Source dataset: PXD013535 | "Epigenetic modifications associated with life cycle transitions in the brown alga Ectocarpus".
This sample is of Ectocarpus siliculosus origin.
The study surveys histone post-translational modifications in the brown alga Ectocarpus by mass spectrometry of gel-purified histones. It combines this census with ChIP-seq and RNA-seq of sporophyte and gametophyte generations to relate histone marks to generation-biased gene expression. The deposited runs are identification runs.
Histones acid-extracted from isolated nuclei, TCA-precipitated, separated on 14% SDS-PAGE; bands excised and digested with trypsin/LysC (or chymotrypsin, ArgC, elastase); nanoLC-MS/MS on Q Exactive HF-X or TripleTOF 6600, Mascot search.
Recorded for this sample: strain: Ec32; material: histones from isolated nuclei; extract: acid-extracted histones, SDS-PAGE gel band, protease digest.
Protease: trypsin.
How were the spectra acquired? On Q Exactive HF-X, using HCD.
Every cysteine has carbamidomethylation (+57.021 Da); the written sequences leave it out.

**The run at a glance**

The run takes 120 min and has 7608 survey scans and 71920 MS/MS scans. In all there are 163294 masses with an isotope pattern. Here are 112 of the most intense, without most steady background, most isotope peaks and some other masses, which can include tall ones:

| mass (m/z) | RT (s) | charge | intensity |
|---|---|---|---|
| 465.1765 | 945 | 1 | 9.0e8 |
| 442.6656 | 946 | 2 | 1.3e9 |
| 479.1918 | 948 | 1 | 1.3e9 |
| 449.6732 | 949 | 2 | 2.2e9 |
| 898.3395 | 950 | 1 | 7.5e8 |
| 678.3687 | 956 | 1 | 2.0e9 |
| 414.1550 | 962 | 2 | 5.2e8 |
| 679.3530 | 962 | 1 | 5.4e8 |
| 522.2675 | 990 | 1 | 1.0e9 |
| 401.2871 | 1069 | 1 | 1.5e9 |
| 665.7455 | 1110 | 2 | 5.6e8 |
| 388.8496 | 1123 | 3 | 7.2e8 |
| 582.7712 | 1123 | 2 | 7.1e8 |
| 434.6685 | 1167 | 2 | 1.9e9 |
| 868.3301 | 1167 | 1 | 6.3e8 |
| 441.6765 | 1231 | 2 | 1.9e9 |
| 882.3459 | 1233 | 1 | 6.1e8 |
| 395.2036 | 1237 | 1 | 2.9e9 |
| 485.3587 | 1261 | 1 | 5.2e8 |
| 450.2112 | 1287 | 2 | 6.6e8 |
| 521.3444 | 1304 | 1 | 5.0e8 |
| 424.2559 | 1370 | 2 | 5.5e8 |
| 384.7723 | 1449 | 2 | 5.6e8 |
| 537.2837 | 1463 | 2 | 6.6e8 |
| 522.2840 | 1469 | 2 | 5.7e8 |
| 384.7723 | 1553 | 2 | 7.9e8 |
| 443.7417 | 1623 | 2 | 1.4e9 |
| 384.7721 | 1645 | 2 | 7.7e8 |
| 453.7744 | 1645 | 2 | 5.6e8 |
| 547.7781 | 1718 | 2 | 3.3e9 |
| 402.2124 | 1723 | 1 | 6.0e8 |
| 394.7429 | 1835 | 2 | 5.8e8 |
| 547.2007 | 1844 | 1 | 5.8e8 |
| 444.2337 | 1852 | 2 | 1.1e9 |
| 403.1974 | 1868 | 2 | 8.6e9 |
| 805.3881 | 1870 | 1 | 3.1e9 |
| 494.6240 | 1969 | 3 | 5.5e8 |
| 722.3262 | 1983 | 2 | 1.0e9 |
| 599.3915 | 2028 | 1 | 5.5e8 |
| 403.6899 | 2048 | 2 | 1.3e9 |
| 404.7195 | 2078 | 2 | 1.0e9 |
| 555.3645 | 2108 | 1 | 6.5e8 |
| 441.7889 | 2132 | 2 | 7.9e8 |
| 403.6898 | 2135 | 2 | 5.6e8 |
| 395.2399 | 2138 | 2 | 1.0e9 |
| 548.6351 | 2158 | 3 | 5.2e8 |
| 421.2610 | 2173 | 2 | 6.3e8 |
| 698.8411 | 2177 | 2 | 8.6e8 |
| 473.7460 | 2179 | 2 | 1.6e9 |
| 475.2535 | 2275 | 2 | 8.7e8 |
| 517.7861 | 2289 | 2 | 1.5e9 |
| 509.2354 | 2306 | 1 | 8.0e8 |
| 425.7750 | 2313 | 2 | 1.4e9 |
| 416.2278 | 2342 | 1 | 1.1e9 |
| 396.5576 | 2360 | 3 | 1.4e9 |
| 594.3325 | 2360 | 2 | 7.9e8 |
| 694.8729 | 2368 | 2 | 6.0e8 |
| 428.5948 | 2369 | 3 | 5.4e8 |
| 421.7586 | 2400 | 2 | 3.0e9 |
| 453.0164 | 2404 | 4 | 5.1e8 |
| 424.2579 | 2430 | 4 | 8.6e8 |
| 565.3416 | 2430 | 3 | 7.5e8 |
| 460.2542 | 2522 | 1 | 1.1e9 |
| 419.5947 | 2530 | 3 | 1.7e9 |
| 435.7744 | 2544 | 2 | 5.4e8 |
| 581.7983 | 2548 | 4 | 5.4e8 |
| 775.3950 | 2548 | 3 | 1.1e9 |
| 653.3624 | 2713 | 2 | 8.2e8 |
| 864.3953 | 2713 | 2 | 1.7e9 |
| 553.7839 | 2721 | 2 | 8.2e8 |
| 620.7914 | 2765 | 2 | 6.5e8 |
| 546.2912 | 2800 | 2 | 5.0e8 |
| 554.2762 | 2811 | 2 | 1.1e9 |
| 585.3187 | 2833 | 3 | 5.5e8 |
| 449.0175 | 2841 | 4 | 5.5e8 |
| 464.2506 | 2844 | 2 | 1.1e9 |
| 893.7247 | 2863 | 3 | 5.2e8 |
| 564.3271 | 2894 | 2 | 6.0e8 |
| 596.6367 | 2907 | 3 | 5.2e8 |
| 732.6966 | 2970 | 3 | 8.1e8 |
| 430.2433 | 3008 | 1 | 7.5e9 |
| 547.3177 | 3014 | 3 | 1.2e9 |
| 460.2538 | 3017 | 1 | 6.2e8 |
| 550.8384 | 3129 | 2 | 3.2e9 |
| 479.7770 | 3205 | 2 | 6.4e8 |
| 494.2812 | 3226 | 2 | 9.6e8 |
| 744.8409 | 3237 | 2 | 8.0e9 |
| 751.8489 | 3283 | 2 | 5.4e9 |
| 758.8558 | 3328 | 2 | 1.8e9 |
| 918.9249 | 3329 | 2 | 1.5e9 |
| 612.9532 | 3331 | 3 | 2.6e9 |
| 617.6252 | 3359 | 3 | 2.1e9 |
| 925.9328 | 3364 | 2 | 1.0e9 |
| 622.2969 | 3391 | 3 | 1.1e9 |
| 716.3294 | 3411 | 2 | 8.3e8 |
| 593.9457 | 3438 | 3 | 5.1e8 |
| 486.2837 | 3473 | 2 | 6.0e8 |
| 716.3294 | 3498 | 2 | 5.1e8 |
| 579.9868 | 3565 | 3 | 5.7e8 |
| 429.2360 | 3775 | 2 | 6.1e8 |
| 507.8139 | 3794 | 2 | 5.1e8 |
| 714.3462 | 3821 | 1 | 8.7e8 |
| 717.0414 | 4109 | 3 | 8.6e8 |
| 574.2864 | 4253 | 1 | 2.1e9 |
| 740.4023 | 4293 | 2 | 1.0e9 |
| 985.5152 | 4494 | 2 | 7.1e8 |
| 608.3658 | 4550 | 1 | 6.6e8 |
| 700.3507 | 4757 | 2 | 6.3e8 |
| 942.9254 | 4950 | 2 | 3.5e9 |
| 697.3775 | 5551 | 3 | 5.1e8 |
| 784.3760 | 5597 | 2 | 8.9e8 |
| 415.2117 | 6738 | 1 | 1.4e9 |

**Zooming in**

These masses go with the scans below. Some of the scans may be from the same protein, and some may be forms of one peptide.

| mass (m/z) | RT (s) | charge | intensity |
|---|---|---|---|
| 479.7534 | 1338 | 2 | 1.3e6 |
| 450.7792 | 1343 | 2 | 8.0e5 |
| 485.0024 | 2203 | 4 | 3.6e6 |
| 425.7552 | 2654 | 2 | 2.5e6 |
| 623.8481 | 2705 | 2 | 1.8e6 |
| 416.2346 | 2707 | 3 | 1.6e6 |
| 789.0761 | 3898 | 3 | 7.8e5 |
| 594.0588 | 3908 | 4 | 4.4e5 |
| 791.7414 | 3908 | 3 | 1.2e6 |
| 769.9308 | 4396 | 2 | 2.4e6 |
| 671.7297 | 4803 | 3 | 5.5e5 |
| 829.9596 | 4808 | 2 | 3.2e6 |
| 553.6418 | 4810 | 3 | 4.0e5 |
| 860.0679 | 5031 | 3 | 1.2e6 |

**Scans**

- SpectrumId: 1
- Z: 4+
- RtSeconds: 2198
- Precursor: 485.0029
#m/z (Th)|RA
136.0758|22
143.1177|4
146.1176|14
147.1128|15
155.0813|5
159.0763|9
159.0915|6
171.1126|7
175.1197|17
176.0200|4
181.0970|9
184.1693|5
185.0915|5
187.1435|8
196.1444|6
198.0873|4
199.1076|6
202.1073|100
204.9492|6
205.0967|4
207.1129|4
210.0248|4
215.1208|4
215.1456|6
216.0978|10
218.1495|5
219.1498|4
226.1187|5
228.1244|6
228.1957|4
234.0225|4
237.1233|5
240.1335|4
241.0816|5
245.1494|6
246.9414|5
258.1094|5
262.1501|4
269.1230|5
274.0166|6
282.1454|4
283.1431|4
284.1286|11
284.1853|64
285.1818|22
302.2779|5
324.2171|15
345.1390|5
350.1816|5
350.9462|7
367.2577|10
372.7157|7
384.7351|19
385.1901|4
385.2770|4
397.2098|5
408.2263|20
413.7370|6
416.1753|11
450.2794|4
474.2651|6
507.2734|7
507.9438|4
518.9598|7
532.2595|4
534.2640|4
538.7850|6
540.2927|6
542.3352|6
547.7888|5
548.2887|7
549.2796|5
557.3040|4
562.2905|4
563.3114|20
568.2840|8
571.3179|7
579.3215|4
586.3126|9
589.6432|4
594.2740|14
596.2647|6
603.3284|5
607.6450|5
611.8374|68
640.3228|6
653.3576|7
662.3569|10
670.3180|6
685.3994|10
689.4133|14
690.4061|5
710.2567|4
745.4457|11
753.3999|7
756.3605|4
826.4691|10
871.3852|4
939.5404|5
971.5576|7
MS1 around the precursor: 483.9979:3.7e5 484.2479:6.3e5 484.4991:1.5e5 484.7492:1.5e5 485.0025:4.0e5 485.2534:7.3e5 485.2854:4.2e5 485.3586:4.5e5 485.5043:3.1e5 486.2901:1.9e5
Ranking: unknown

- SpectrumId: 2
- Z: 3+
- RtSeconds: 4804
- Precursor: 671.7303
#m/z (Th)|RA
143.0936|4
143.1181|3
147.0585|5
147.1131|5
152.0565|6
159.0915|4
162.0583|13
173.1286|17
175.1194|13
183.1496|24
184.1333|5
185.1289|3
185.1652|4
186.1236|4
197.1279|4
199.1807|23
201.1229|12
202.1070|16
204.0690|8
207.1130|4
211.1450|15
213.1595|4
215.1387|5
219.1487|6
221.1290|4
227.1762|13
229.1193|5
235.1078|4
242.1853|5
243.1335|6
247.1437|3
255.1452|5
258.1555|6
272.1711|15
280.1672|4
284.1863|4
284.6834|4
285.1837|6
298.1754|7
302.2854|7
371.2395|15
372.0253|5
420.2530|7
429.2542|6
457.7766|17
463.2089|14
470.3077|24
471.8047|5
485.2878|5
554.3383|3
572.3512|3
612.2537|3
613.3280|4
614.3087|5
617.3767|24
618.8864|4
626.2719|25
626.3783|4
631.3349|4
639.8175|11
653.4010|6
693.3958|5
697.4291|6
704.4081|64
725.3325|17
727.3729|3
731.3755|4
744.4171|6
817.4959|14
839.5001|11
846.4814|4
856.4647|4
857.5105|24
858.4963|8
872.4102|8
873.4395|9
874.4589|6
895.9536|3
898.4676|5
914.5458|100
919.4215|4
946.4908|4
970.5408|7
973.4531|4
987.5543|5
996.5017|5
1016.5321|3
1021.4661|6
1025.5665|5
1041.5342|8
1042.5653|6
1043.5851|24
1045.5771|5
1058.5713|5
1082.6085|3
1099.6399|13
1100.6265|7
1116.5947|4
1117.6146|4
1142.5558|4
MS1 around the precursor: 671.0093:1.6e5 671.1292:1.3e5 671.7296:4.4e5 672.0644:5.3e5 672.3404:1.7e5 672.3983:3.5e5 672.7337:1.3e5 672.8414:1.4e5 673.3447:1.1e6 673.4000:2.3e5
Ranking:
- LLKLTSNSIEPLSFVVPR (99%)
Source protein: Coronin (Esi_0099_0034, D8LU94)
Ion assignments: int SI-CO 173.1286 | y1+ 175.1194 | int PL-CO 183.1496 | y3++ 186.1236 | int VP 197.1279 | a2+ 199.1807 | int SI 201.1229 | int SF-CO 207.1130 | int PL 211.1450 | int LT 215.1387 | int FV-CO 219.1487 | b2+ 227.1762 | int SF 235.1078 | int LK 242.1853 | int IE 243.1335 | int FV 247.1437 | y2-NH3+ 255.1452 | y2+ 272.1711 | int PLS-H2O 280.1672 | int PLS 298.1754 | y3+ 371.2395 | b8-H2O++ 420.2530 | b8++ 429.2542 | y8++ 457.7766 | y4+ 470.3077 | y5+ 617.3767 | y6+ 704.4081 | y7+ 817.4959 | b8-H2O+ 839.5001 | b8+ 857.5105 | y8+ 914.5458 | y9-H2O+ 1025.5665 | y9+ 1043.5851 | b10-NH3+ 1082.6085 | b10+ 1099.6399

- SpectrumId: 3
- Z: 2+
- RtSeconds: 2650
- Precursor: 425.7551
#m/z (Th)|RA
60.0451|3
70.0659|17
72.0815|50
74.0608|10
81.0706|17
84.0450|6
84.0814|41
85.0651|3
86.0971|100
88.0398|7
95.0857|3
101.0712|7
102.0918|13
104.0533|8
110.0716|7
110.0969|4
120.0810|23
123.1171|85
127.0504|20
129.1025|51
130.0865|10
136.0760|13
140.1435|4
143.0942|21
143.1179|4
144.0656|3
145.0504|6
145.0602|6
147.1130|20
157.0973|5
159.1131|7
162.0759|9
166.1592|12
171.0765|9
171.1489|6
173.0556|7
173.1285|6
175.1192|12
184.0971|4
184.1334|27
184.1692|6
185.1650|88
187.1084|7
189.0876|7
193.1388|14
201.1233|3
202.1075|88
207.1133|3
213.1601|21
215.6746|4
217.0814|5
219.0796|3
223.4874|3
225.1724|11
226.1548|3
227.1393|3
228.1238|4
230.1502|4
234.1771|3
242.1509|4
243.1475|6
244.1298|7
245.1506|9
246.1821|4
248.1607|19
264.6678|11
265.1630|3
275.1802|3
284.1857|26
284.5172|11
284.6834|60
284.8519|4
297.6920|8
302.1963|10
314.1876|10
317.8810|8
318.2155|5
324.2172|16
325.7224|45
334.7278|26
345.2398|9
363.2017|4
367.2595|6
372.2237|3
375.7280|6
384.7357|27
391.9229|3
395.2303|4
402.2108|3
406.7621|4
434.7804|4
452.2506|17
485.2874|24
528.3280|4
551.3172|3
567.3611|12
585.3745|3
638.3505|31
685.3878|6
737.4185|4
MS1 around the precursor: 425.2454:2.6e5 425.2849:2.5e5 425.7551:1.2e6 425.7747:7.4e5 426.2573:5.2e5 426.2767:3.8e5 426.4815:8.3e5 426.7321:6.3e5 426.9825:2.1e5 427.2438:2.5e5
Ranking:
- LVSVGFTK (99%)
Source protein: Coronin (Esi_0099_0034, D8LU94)
Ion assignments: imm. S 60.0451 | imm. V 72.0815 | imm. T 74.0608 | imm. K-NH3 84.0814 | imm. L/I 86.0971 | imm. F 120.0810 | y1-H2O+ 129.1025 | y1-NH3+ 130.0865 | y1+ 147.1130 | a2+ 185.1650 | b2+ 213.1601 | y2-H2O+ 230.1502 | int SVG 244.1298 | y2+ 248.1607 | y3+ 395.2303 | y4+ 452.2506 | y5+ 551.3172 | y6+ 638.3505 | y7+ 737.4185

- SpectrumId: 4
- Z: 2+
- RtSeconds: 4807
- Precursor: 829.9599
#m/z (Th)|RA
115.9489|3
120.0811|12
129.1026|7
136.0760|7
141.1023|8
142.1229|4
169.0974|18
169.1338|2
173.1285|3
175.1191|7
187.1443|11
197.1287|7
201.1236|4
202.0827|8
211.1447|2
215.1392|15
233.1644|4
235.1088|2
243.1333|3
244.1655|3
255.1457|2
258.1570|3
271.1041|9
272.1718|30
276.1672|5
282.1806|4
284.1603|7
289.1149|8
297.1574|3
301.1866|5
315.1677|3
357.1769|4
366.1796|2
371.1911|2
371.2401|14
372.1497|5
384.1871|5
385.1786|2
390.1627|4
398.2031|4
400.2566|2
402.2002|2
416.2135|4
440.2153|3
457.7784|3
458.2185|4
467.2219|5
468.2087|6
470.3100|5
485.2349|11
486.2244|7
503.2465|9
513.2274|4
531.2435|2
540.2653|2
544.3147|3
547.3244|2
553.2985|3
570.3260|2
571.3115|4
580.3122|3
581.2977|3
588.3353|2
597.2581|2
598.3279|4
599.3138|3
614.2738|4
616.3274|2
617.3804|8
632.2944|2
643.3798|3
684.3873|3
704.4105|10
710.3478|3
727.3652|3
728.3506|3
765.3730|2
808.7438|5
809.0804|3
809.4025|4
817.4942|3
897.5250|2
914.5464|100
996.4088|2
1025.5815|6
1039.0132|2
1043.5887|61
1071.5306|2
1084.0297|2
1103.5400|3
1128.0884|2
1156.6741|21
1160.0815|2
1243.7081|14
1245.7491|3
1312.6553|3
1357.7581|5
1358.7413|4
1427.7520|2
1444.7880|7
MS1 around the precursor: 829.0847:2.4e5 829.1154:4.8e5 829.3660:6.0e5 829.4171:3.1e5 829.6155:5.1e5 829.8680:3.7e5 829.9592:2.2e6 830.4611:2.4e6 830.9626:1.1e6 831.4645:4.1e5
Against scan 2, the neutral mass is about 354.26 Da lighter. Shared peaks include scan 2's y3+, y4+, y5+, y6+, y7+, y8+, y8++ and y9+. Moved by the same mass: scan 2's b8+ to 503.2465 (b5+ here).
Ranking:
- LTSNSIEPLSFVVPR (99%)
Source protein: Coronin (Esi_0099_0034, D8LU94)
Ion assignments: imm. F 120.0811 | int SI-CO 173.1285 | y1+ 175.1191 | a2+ 187.1443 | b2-H2O+ 197.1287 | int SI 201.1236 | int SN 202.0827 | int PL 211.1447 | b2+ 215.1392 | int SF 235.1088 | int IE 243.1333 | y2-NH3+ 255.1457 | int SNS-H2O 271.1041 | y2+ 272.1718 | b3-H2O+ 284.1603 | int SNS 289.1149 | int NSI-H2O 297.1574 | int NSI 315.1677 | y3+ 371.2401 | int TSNS 390.1627 | b4-H2O+ 398.2031 | int SNSI 402.2002 | b4+ 416.2135 | y8++ 457.7784 | y4+ 470.3100 | b5-H2O+ 485.2349 | b5-NH3+ 486.2244 | b5+ 503.2465 | int PLSFV 544.3147 | y10-NH3++ 570.3260 | a6+ 588.3353 | b6+ 616.3274 | y5+ 617.3804 | int PLSFVV 643.3798 | y6+ 704.4105 | b7-H2O+ 727.3652 | b7-NH3+ 728.3506 | y7+ 817.4942 | y8-NH3+ 897.5250 | y8+ 914.5464 | y9-H2O+ 1025.5815 | y9+ 1043.5887 | y10+ 1156.6741 | y11+ 1243.7081 | y12+ 1357.7581 | y13-NH3+ 1427.7520 | y13+ 1444.7880

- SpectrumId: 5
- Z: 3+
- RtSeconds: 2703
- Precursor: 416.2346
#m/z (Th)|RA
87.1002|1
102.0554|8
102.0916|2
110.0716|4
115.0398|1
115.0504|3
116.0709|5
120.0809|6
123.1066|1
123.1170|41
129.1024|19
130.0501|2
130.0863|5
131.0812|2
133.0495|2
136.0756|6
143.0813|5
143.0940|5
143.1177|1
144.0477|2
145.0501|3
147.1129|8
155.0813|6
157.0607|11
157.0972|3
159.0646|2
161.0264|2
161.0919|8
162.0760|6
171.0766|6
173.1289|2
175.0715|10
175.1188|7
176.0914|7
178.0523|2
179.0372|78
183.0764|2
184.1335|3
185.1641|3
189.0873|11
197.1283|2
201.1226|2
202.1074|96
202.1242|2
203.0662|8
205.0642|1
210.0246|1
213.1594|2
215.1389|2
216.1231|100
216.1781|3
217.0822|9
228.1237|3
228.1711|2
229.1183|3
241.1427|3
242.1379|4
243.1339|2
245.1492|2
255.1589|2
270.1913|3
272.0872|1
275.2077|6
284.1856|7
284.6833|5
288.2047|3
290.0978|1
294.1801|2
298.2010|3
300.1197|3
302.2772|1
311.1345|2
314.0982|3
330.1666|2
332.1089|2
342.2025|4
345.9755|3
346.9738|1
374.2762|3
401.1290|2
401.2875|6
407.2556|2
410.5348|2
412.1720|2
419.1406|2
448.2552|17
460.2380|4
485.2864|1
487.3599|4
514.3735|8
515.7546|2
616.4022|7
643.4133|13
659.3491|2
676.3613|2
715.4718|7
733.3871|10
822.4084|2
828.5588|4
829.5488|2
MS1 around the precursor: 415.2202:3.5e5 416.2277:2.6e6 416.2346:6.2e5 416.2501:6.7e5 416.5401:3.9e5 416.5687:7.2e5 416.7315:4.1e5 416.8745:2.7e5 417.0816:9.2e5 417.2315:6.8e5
Ranking:
- SDSEIVELVKK (90%)
Source protein: Uncharacterized protein (Esi_0387_0008, D7FZT6)
Ion assignments: imm. E 102.0554 | y1-H2O+ 129.1024 | y1-NH3+ 130.0863 | y1+ 147.1129 | a2+ 175.0715 | b2+ 203.0662 | b3-H2O+ 272.0872 | y2+ 275.2077 | b3+ 290.0978 | y3+ 374.2762 | b4-H2O+ 401.1290 | b4+ 419.1406 | y4+ 487.3599 | y5+ 616.4022 | y6+ 715.4718 | y7+ 828.5588

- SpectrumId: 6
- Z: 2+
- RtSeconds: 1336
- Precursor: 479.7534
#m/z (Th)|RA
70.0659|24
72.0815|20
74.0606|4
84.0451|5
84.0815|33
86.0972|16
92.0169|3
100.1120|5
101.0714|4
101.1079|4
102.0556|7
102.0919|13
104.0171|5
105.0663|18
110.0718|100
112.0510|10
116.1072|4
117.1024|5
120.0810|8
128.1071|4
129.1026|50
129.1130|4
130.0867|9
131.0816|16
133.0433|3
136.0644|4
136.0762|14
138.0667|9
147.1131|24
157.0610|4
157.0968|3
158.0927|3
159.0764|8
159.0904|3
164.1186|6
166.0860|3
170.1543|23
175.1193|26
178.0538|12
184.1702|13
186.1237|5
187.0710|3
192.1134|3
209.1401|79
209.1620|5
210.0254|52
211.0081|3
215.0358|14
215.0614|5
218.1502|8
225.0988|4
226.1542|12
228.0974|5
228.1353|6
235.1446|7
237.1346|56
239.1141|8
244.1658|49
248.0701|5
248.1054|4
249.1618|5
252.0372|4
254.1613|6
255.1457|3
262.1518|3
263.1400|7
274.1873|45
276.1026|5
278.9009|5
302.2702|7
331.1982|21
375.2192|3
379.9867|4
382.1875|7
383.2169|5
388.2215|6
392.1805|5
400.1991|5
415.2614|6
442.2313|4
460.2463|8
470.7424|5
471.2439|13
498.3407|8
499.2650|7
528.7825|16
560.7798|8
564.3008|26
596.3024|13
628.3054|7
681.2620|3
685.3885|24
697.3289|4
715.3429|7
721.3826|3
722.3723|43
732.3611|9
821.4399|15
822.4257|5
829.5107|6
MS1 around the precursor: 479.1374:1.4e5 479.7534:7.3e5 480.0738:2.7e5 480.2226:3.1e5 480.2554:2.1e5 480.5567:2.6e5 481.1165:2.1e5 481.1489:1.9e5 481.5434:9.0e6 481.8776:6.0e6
Ranking:
- HVYVESPK (99%)
Source protein: Coronin (Esi_0099_0034, D8LU94)
Ion assignments: imm. P 70.0659 | imm. V 72.0815 | imm. E-H2O 84.0451 | imm. K-NH3 84.0815 | imm. K 101.1079 | imm. E 102.0556 | imm. H 110.0718 | y1-H2O+ 129.1026 | y1-NH3+ 130.0867 | imm. Y 136.0762 | y1+ 147.1131 | a2+ 209.1401 | y2-H2O+ 226.1542 | int VY-CO 235.1446 | b2+ 237.1346 | y2+ 244.1658 | int VY 263.1400 | y3+ 331.1982 | b3-H2O+ 382.1875 | int YVE 392.1805 | b3+ 400.1991 | y4-H2O+ 442.2313 | y4+ 460.2463 | precursor-NH3++ 471.2439 | b4+ 499.2650 | b5+ 628.3054 | b6-H2O+ 697.3289 | b6+ 715.3429 | y6+ 722.3723 | y7+ 821.4399

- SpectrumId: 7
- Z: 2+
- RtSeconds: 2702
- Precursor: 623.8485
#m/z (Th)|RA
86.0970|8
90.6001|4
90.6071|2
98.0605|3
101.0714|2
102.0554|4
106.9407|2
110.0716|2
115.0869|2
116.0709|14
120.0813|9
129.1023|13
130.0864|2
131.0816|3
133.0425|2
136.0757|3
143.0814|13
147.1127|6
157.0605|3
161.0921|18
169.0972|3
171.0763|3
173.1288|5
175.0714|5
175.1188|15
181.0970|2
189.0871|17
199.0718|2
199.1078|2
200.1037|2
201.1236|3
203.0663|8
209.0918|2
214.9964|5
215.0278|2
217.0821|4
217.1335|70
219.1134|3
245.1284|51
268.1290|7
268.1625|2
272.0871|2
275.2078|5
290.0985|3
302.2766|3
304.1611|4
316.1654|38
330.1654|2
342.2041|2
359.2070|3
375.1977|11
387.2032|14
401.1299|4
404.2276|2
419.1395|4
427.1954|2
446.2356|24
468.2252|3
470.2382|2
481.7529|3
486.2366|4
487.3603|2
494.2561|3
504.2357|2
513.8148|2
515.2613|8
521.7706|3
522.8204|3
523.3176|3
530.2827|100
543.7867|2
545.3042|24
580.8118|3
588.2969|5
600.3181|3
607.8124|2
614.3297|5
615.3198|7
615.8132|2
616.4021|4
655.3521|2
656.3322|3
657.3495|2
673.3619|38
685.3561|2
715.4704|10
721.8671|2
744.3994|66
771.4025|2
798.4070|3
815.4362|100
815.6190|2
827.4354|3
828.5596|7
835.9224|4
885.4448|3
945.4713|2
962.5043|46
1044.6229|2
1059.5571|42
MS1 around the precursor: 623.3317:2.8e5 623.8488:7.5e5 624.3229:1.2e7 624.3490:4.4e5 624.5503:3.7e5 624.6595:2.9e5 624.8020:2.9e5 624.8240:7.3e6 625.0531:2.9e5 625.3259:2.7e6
The same neutral mass as scan 5, at another charge and at about the same time. The peaks in common include that scan's b3+, b4+, y1+, y2+, y4+, y5+, y6+ and y7+.
Ranking:
- SDSEIVELVKK (90%)
Source protein: Uncharacterized protein (Esi_0387_0008, D7FZT6)
Ion assignments: imm. L/I 86.0970 | imm. E 102.0554 | y1-H2O+ 129.1023 | y1-NH3+ 130.0864 | y1+ 147.1127 | a2+ 175.0714 | b2+ 203.0663 | b3-H2O+ 272.0871 | y2+ 275.2078 | b3+ 290.0985 | b4-H2O+ 401.1299 | b4+ 419.1395 | y4+ 487.3603 | y9-H2O++ 513.8148 | y9++ 522.8204 | y9++ isotope 523.3176 | y5+ 616.4021 | y6+ 715.4704 | y7+ 828.5596 | y9+ 1044.6229
Likely co-fragmented peptide: STPFAAQVAAER (2+, m/z 624.32): y1+ 175.1188 | b2+ 189.0871 | y2+ 304.1611 | y3+ 375.1977 | y4+ 446.2356 | y5+ 545.3042 | y6+ 673.3619 | y7+ 744.3994 | y8+ 815.4362 | y9+ 962.5043 | y10+ 1059.5571

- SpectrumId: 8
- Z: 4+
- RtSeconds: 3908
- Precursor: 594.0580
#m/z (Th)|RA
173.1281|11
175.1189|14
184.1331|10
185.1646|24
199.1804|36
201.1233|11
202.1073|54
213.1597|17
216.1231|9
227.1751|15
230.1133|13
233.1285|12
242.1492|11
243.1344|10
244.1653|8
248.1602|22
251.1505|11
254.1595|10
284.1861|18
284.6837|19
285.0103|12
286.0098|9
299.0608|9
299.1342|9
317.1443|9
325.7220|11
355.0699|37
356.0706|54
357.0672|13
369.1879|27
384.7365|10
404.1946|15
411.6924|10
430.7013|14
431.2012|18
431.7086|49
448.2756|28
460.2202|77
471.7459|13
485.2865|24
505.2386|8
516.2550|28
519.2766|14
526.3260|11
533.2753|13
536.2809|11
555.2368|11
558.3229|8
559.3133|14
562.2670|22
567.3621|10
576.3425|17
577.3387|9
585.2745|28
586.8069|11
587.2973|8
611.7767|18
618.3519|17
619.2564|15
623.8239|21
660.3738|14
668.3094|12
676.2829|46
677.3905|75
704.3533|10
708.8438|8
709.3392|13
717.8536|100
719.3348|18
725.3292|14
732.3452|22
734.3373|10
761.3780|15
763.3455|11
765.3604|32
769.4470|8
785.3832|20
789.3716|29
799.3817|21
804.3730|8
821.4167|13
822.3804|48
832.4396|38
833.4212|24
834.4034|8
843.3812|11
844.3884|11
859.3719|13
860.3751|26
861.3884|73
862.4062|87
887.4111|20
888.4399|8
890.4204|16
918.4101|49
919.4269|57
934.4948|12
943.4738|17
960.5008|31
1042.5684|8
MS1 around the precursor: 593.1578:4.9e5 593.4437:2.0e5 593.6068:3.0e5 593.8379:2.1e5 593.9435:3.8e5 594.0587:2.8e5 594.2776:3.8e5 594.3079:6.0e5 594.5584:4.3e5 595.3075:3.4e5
Ranking:
- VILHNDEIHTFDYVTQSITK (99%)
Source protein: Adaptor protein ClpS core domain-containing protein (Esi_0023_0115, D8LIY1)
Ion assignments: a2+ 185.1646 | b2+ 213.1597 | y2+ 248.1602 | y4+ 448.2756 | b9++ 536.2809 | y5-H2O+ 558.3229 | y5-NH3+ 559.3133 | y5+ 576.3425 | b5+ 577.3387 | b10++ 586.8069 | y6+ 677.3905 | b12-H2O++ 708.8438 | b12-NH3++ 709.3392 | b12++ 717.8536 | b13++ 799.3817 | b7+ 821.4167 | y15-NH3++ 890.4204 | b8+ 934.4948

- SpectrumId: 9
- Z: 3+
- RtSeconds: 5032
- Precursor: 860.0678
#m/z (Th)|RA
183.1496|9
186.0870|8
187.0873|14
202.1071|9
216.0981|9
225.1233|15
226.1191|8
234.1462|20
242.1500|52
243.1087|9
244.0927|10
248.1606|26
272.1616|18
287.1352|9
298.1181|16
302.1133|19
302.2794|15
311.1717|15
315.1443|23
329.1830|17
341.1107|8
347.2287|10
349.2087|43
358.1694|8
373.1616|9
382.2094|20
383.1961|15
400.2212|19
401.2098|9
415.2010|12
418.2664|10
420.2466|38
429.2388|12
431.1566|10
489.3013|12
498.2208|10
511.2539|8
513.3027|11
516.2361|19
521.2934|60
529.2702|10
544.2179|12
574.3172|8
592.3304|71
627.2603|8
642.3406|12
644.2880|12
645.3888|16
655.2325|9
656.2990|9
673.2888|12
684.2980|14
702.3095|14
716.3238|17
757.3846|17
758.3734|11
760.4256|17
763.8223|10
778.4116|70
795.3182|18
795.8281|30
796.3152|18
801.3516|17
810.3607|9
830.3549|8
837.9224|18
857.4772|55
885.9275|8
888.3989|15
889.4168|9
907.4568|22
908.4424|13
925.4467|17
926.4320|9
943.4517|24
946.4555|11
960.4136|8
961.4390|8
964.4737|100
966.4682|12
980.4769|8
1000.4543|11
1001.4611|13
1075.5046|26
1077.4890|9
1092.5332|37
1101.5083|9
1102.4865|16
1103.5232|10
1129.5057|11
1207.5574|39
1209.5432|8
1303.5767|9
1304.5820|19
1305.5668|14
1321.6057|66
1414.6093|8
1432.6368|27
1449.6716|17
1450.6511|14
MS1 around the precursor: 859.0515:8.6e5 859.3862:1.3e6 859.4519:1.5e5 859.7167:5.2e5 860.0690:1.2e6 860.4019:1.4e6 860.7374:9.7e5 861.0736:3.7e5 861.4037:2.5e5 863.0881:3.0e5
Ranking:
- IQSALEDWWQNDQGEWATATTK (99%)
Source protein: Uncharacterized protein (Esi_0387_0008, D7FZT6)
Ion assignments: int QG 186.0870 | int QS 216.0981 | b2-NH3+ 225.1233 | b2+ 242.1500 | int QN 243.1087 | int DQ 244.0927 | y2+ 248.1606 | int SAL 272.1616 | int QSA 287.1352 | int DW 302.1133 | b3-H2O+ 311.1717 | int WQ 315.1443 | b3+ 329.1830 | y3+ 349.2087 | b4-H2O+ 382.2094 | b4-NH3+ 383.1961 | b4+ 400.2212 | y4+ 420.2466 | int EDW 431.1566 | b5+ 513.3027 | y5+ 521.2934 | int WQND 544.2179 | y6-H2O+ 574.3172 | y6+ 592.3304 | b6+ 642.3406 | y13-H2O++ 716.3238 | y7+ 778.4116 | y8+ 907.4568 | b8-H2O+ 925.4467 | b8-NH3+ 926.4320 | b8+ 943.4517 | y9-H2O+ 946.4555 | y16-NH3++ 960.4136 | y9+ 964.4737 | y10-NH3+ 1075.5046 | y10+ 1092.5332 | y11+ 1207.5574 | y12-NH3+ 1304.5820 | y12+ 1321.6057 | y13-NH3+ 1432.6368 | y13+ 1449.6716

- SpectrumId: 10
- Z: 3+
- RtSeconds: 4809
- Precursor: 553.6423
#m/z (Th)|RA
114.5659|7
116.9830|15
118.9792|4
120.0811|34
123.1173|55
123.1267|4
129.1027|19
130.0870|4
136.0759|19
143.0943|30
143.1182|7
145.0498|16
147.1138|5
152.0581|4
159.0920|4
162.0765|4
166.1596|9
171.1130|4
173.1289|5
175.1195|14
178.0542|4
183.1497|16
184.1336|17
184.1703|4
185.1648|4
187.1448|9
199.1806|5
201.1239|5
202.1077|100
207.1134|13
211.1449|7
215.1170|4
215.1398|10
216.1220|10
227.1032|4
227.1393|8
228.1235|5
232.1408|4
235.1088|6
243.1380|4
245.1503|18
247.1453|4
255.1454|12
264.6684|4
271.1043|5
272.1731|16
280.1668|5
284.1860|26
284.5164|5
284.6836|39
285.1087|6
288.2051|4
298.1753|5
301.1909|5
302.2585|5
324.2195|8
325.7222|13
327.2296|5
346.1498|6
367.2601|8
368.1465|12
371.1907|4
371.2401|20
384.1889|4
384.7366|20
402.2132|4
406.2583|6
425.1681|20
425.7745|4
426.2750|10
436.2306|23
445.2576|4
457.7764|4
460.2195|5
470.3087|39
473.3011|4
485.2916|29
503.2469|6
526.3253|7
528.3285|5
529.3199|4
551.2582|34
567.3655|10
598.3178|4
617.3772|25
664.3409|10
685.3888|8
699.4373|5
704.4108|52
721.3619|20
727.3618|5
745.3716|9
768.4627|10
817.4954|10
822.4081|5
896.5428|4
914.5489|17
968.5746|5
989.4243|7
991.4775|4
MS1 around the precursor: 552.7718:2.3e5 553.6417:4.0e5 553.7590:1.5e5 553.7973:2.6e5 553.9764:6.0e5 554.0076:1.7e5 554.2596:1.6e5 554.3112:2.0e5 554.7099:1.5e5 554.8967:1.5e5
The same neutral mass as scan 4, in a different charge state and at about the same time. Shared peaks include that scan's y2+, y3+, y4+, y5+, y6+, y7+, y8+ and y8++.
Ranking:
- LTSNSIEPLSFVVPR (99%)
Source protein: Coronin (Esi_0099_0034, D8LU94)
Ion assignments: imm. F 120.0811 | y1+ 175.1195 | a2+ 187.1448 | b2+ 215.1398 | y2-NH3+ 255.1454 | y2+ 272.1731 | int PLS-H2O 280.1668 | int PLS 298.1753 | y3+ 371.2401 | y8++ 457.7764 | y4+ 470.3087 | b5+ 503.2469 | b6-H2O+ 598.3178 | y5+ 617.3772 | y6+ 704.4108 | b7-H2O+ 727.3618 | b7+ 745.3716 | y7+ 817.4954 | y8-H2O+ 896.5428 | y8+ 914.5489

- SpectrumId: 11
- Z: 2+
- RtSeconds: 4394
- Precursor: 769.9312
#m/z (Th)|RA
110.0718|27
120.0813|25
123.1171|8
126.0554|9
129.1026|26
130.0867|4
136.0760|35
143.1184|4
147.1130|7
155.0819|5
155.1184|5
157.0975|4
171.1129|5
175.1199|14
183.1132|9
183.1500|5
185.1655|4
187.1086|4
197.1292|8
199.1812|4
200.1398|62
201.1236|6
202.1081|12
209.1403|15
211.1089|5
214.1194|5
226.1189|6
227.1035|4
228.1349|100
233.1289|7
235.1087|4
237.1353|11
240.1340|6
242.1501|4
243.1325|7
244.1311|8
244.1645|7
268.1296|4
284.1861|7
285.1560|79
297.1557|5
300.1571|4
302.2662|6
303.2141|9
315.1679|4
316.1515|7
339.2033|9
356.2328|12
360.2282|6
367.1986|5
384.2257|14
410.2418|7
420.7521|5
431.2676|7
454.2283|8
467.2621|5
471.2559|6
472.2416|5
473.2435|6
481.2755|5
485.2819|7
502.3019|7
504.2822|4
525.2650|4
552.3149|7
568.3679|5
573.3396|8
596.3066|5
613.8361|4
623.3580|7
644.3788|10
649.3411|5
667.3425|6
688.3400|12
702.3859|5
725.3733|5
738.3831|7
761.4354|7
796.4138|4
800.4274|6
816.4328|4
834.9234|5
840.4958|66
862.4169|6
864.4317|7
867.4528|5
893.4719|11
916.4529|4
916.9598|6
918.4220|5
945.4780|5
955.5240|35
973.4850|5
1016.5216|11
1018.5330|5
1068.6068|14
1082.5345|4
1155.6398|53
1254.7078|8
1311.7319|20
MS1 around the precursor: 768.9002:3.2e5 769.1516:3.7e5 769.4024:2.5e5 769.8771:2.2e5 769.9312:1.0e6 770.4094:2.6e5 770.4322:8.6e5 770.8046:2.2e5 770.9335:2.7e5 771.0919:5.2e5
Ranking:
- NLGVSLDPVAAAAAAAK (99%)
Source protein: Coronin (Esi_0099_0034, D8LU94)
Ion assignments: y1-H2O+ 129.1026 | y1-NH3+ 130.0867 | int LG-CO 143.1184 | y1+ 147.1130 | int GV 157.0975 | int LG 171.1129 | int VS 187.1086 | int PV 197.1292 | a2+ 200.1398 | y2-NH3+ 201.1236 | b2-NH3+ 211.1089 | int AAA 214.1194 | int GVS-H2O 226.1189 | b2+ 228.1349 | int VAA 242.1501 | int GVS 244.1311 | b3-NH3+ 268.1296 | b3+ 285.1560 | int SLD 316.1515 | int PVAA 339.2033 | a4+ 356.2328 | y4+ 360.2282 | b4-NH3+ 367.1986 | b4+ 384.2257 | int PVAAA 410.2418 | y10++ 420.7521 | b5-NH3+ 454.2283 | b5+ 471.2559 | int PVAAAA 481.2755 | y6+ 502.3019 | y7+ 573.3396 | y8+ 644.3788 | y10+ 840.4958 | y11+ 955.5240 | y12+ 1068.6068 | y13+ 1155.6398 | y14+ 1254.7078 | y15+ 1311.7319

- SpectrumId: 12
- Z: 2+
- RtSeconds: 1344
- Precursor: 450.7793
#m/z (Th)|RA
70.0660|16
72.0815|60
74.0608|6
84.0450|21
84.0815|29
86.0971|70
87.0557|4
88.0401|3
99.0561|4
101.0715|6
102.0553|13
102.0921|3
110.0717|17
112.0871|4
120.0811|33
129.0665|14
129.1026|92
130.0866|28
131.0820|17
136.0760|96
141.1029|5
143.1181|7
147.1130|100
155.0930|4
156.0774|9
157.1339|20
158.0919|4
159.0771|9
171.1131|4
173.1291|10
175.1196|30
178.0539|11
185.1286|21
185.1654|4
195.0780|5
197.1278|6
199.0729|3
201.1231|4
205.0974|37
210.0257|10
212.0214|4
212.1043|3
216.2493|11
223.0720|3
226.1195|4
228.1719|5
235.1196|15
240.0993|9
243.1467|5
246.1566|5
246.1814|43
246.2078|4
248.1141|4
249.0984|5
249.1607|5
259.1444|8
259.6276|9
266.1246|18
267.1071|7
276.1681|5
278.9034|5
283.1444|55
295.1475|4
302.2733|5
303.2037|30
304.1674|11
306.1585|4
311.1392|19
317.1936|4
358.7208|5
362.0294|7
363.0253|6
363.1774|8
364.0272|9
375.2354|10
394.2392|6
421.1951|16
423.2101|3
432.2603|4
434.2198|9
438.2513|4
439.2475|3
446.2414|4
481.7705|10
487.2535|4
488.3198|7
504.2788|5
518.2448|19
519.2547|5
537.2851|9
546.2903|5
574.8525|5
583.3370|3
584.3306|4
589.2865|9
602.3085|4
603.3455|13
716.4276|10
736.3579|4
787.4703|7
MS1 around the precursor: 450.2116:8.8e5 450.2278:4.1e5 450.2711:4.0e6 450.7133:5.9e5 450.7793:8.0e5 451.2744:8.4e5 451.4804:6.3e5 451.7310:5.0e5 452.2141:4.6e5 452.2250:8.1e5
Ranking:
- LALDLLSR (85%)
Source protein: Mitogen-activated protein kinase (Esi_0198_0013, D8LHP7)
Ion assignments: imm. L/I 86.0971 | imm. D 88.0401 | imm. R-NH3 112.0871 | a2+ 157.1339 | y1-NH3+ 158.0919 | y1+ 175.1196 | b2+ 185.1286 | y6++ 358.7208 | y3+ 375.2354 | y7++ 394.2392 | y4+ 488.3198 | y5+ 603.3455 | y6+ 716.4276 | y7+ 787.4703

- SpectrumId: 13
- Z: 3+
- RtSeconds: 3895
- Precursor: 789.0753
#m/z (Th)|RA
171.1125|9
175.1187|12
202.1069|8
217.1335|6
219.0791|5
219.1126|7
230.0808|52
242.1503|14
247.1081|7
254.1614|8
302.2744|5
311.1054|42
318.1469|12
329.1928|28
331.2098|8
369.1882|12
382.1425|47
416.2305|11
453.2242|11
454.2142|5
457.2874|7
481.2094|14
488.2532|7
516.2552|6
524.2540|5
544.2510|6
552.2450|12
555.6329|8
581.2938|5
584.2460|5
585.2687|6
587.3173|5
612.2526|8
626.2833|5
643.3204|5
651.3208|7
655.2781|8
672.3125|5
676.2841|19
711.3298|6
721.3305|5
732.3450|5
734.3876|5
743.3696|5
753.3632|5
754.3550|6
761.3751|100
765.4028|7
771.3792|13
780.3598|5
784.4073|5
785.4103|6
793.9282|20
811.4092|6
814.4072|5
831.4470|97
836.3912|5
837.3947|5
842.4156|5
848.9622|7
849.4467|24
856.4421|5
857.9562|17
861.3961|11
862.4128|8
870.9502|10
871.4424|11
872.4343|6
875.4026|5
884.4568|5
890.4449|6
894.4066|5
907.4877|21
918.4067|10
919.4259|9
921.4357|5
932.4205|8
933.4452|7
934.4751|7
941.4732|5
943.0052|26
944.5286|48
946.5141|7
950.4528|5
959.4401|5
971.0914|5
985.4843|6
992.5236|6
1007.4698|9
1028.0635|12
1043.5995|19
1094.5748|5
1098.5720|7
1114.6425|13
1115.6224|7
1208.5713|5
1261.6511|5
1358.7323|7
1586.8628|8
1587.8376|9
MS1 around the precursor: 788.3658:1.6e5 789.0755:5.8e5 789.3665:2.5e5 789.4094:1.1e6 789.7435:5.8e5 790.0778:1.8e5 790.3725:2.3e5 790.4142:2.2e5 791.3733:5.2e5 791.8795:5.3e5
Ranking:
- YM(ox)AVAVQGGGGPFAVLPYNKPGR (99%)
Source protein: Coronin (Esi_0099_0034, D8LU94)
Ion assignments: int AV 171.1125 | y1+ 175.1187 | int M(ox)A 219.0791 | int FA 219.1126 | int AVA 242.1503 | b2-CH4SO+ 247.1081 | b2+ 311.1054 | b3-CH4SO+ 318.1469 | y3+ 329.1928 | b3+ 382.1425 | y7++ 416.2305 | y4+ 457.2874 | b4+ 481.2094 | b5-CH4SO+ 488.2532 | a5+ 524.2540 | b5+ 552.2450 | b6-CH4SO+ 587.3173 | b6+ 651.3208 | y6+ 734.3876 | b7-H2O+ 761.3751 | y15++ 765.4028 | y16-NH3++ 785.4103 | y16++ 793.9282 | y7-NH3+ 814.4072 | y7+ 831.4470 | b8+ 836.3912 | b8+ isotope 837.3947 | y17-NH3++ 849.4467 | y17++ 857.9562 | b9-H2O+ 875.4026 | y18++ 907.4877 | b10-H2O+ 932.4205 | y19++ 943.0052 | y8+ 944.5286 | b10+ 950.4528 | y20++ 992.5236 | b11+ 1007.4698 | y21++ 1028.0635 | y9+ 1043.5995 | y10+ 1114.6425 | y12+ 1358.7323 | y16+ 1586.8628

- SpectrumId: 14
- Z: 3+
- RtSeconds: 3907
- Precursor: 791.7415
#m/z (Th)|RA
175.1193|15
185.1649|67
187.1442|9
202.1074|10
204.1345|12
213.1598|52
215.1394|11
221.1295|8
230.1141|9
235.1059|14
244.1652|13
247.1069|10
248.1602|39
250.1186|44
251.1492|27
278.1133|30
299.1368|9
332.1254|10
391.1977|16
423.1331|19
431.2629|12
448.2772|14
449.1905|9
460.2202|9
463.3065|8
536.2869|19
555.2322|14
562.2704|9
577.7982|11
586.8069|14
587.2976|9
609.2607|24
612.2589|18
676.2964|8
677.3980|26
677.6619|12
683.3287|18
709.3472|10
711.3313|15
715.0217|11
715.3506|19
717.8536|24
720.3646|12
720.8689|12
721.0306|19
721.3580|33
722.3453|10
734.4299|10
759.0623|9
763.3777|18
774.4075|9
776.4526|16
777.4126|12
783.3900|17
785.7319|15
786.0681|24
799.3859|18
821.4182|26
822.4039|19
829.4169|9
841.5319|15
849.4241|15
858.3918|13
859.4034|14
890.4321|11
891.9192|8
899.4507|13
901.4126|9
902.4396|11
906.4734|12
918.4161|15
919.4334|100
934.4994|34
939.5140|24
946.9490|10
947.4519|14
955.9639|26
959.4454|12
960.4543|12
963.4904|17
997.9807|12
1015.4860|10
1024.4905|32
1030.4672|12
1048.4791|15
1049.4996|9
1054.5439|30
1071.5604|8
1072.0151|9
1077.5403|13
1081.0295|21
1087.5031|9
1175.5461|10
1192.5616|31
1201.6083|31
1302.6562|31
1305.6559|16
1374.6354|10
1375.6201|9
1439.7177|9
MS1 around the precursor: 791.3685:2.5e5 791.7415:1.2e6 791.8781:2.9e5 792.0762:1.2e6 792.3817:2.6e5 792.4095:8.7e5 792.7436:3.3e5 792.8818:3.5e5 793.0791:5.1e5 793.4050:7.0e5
Same neutral mass as scan 8, in a different charge state and at about the same time. Shared peaks include scan 8's b7+, b8+, b9++, b10++, b12++, b13++, y2+ and y4+.
Ranking:
- VILHNDEIHTFDYVTQSITK (99%)
Source protein: Adaptor protein ClpS core domain-containing protein (Esi_0023_0115, D8LIY1)
Ion assignments: a2+ 185.1649 | int IT-CO 187.1442 | b2+ 213.1598 | int IT 215.1394 | int TQ 230.1141 | y2+ 248.1602 | int LH 251.1492 | y4+ 448.2772 | b4+ 463.3065 | b9++ 536.2869 | b10-H2O++ 577.7982 | b10++ 586.8069 | y17+++ 683.3287 | b12-NH3++ 709.3472 | b12++ 717.8536 | y12++ 720.3646 | y12++ isotope 720.8689 | y7+ 776.4526 | precursor-H2O+++ 785.7319 | precursor-NH3+++ 786.0681 | b13++ 799.3859 | b7+ 821.4182 | b15-H2O++ 890.4321 | b15++ 899.4507 | b8+ 934.4994 | y8+ 939.5140 | y16-H2O++ 946.9490 | y16-NH3++ 947.4519 | y16++ 955.9639 | b17-H2O++ 997.9807 | y17-H2O++ 1015.4860 | y17++ 1024.4905 | y9+ 1054.5439 | b9+ 1071.5604 | y18-H2O++ 1072.0151 | y18++ 1081.0295 | y10+ 1201.6083 | y11+ 1302.6562 | y12+ 1439.7177
Likely co-fragmented peptide: NYIDNGGDFGVNLGK (2+, m/z 791.88): y2+ 204.1345 | b2+ 278.1133 | b3+ 391.1977 | y4+ 431.2629 | y9+ 906.4734 | y10+ 963.4904 | y11+ 1077.5403 | y12+ 1192.5616

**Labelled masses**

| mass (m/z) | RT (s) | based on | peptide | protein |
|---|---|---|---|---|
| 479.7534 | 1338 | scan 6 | HVYVESPK | Coronin (D8LU94) |
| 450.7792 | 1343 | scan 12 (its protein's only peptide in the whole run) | LALDLLSR | Mitogen-activated protein kinase (D8LHP7) (rests on one peptide) |
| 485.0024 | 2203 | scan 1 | unknown | - |
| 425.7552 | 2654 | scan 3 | LVSVGFTK | Coronin (D8LU94) |
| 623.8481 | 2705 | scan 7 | SDSEIVELVKK | Uncharacterized protein (D7FZT6) |
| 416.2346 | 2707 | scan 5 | SDSEIVELVKK | Uncharacterized protein (D7FZT6) |
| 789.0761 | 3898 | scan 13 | YM(ox)AVAVQGGGGPFAVLPYNKPGR | Coronin (D8LU94) |
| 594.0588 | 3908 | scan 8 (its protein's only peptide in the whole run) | VILHNDEIHTFDYVTQSITK | Adaptor protein ClpS core domain-containing protein (D8LIY1) (rests on one peptide) |
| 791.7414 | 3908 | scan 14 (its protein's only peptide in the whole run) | VILHNDEIHTFDYVTQSITK | Adaptor protein ClpS core domain-containing protein (D8LIY1) (rests on one peptide) |
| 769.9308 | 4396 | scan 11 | NLGVSLDPVAAAAAAAK | Coronin (D8LU94) |
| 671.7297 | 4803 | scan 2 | LLKLTSNSIEPLSFVVPR | Coronin (D8LU94) |
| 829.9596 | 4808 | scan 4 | LTSNSIEPLSFVVPR | Coronin (D8LU94) |
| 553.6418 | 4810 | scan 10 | LTSNSIEPLSFVVPR | Coronin (D8LU94) |
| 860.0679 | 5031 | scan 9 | IQSALEDWWQNDQGEWATATTK | Uncharacterized protein (D7FZT6) |

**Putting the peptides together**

- Scans 2, 3, 4, 6, 10, 11 and 13: 6 peptides of Coronin (Esi_0099_0034, D8LU94). These scans cover residues 12-19, 45-67, 231-238, 334-351 and 393-409 of its 449 residues.
- Scans 5, 7 and 9: 2 peptides of Uncharacterized protein (Esi_0387_0008, D7FZT6). These scans cover residues 30-40 and 48-69 of its 1081 residues.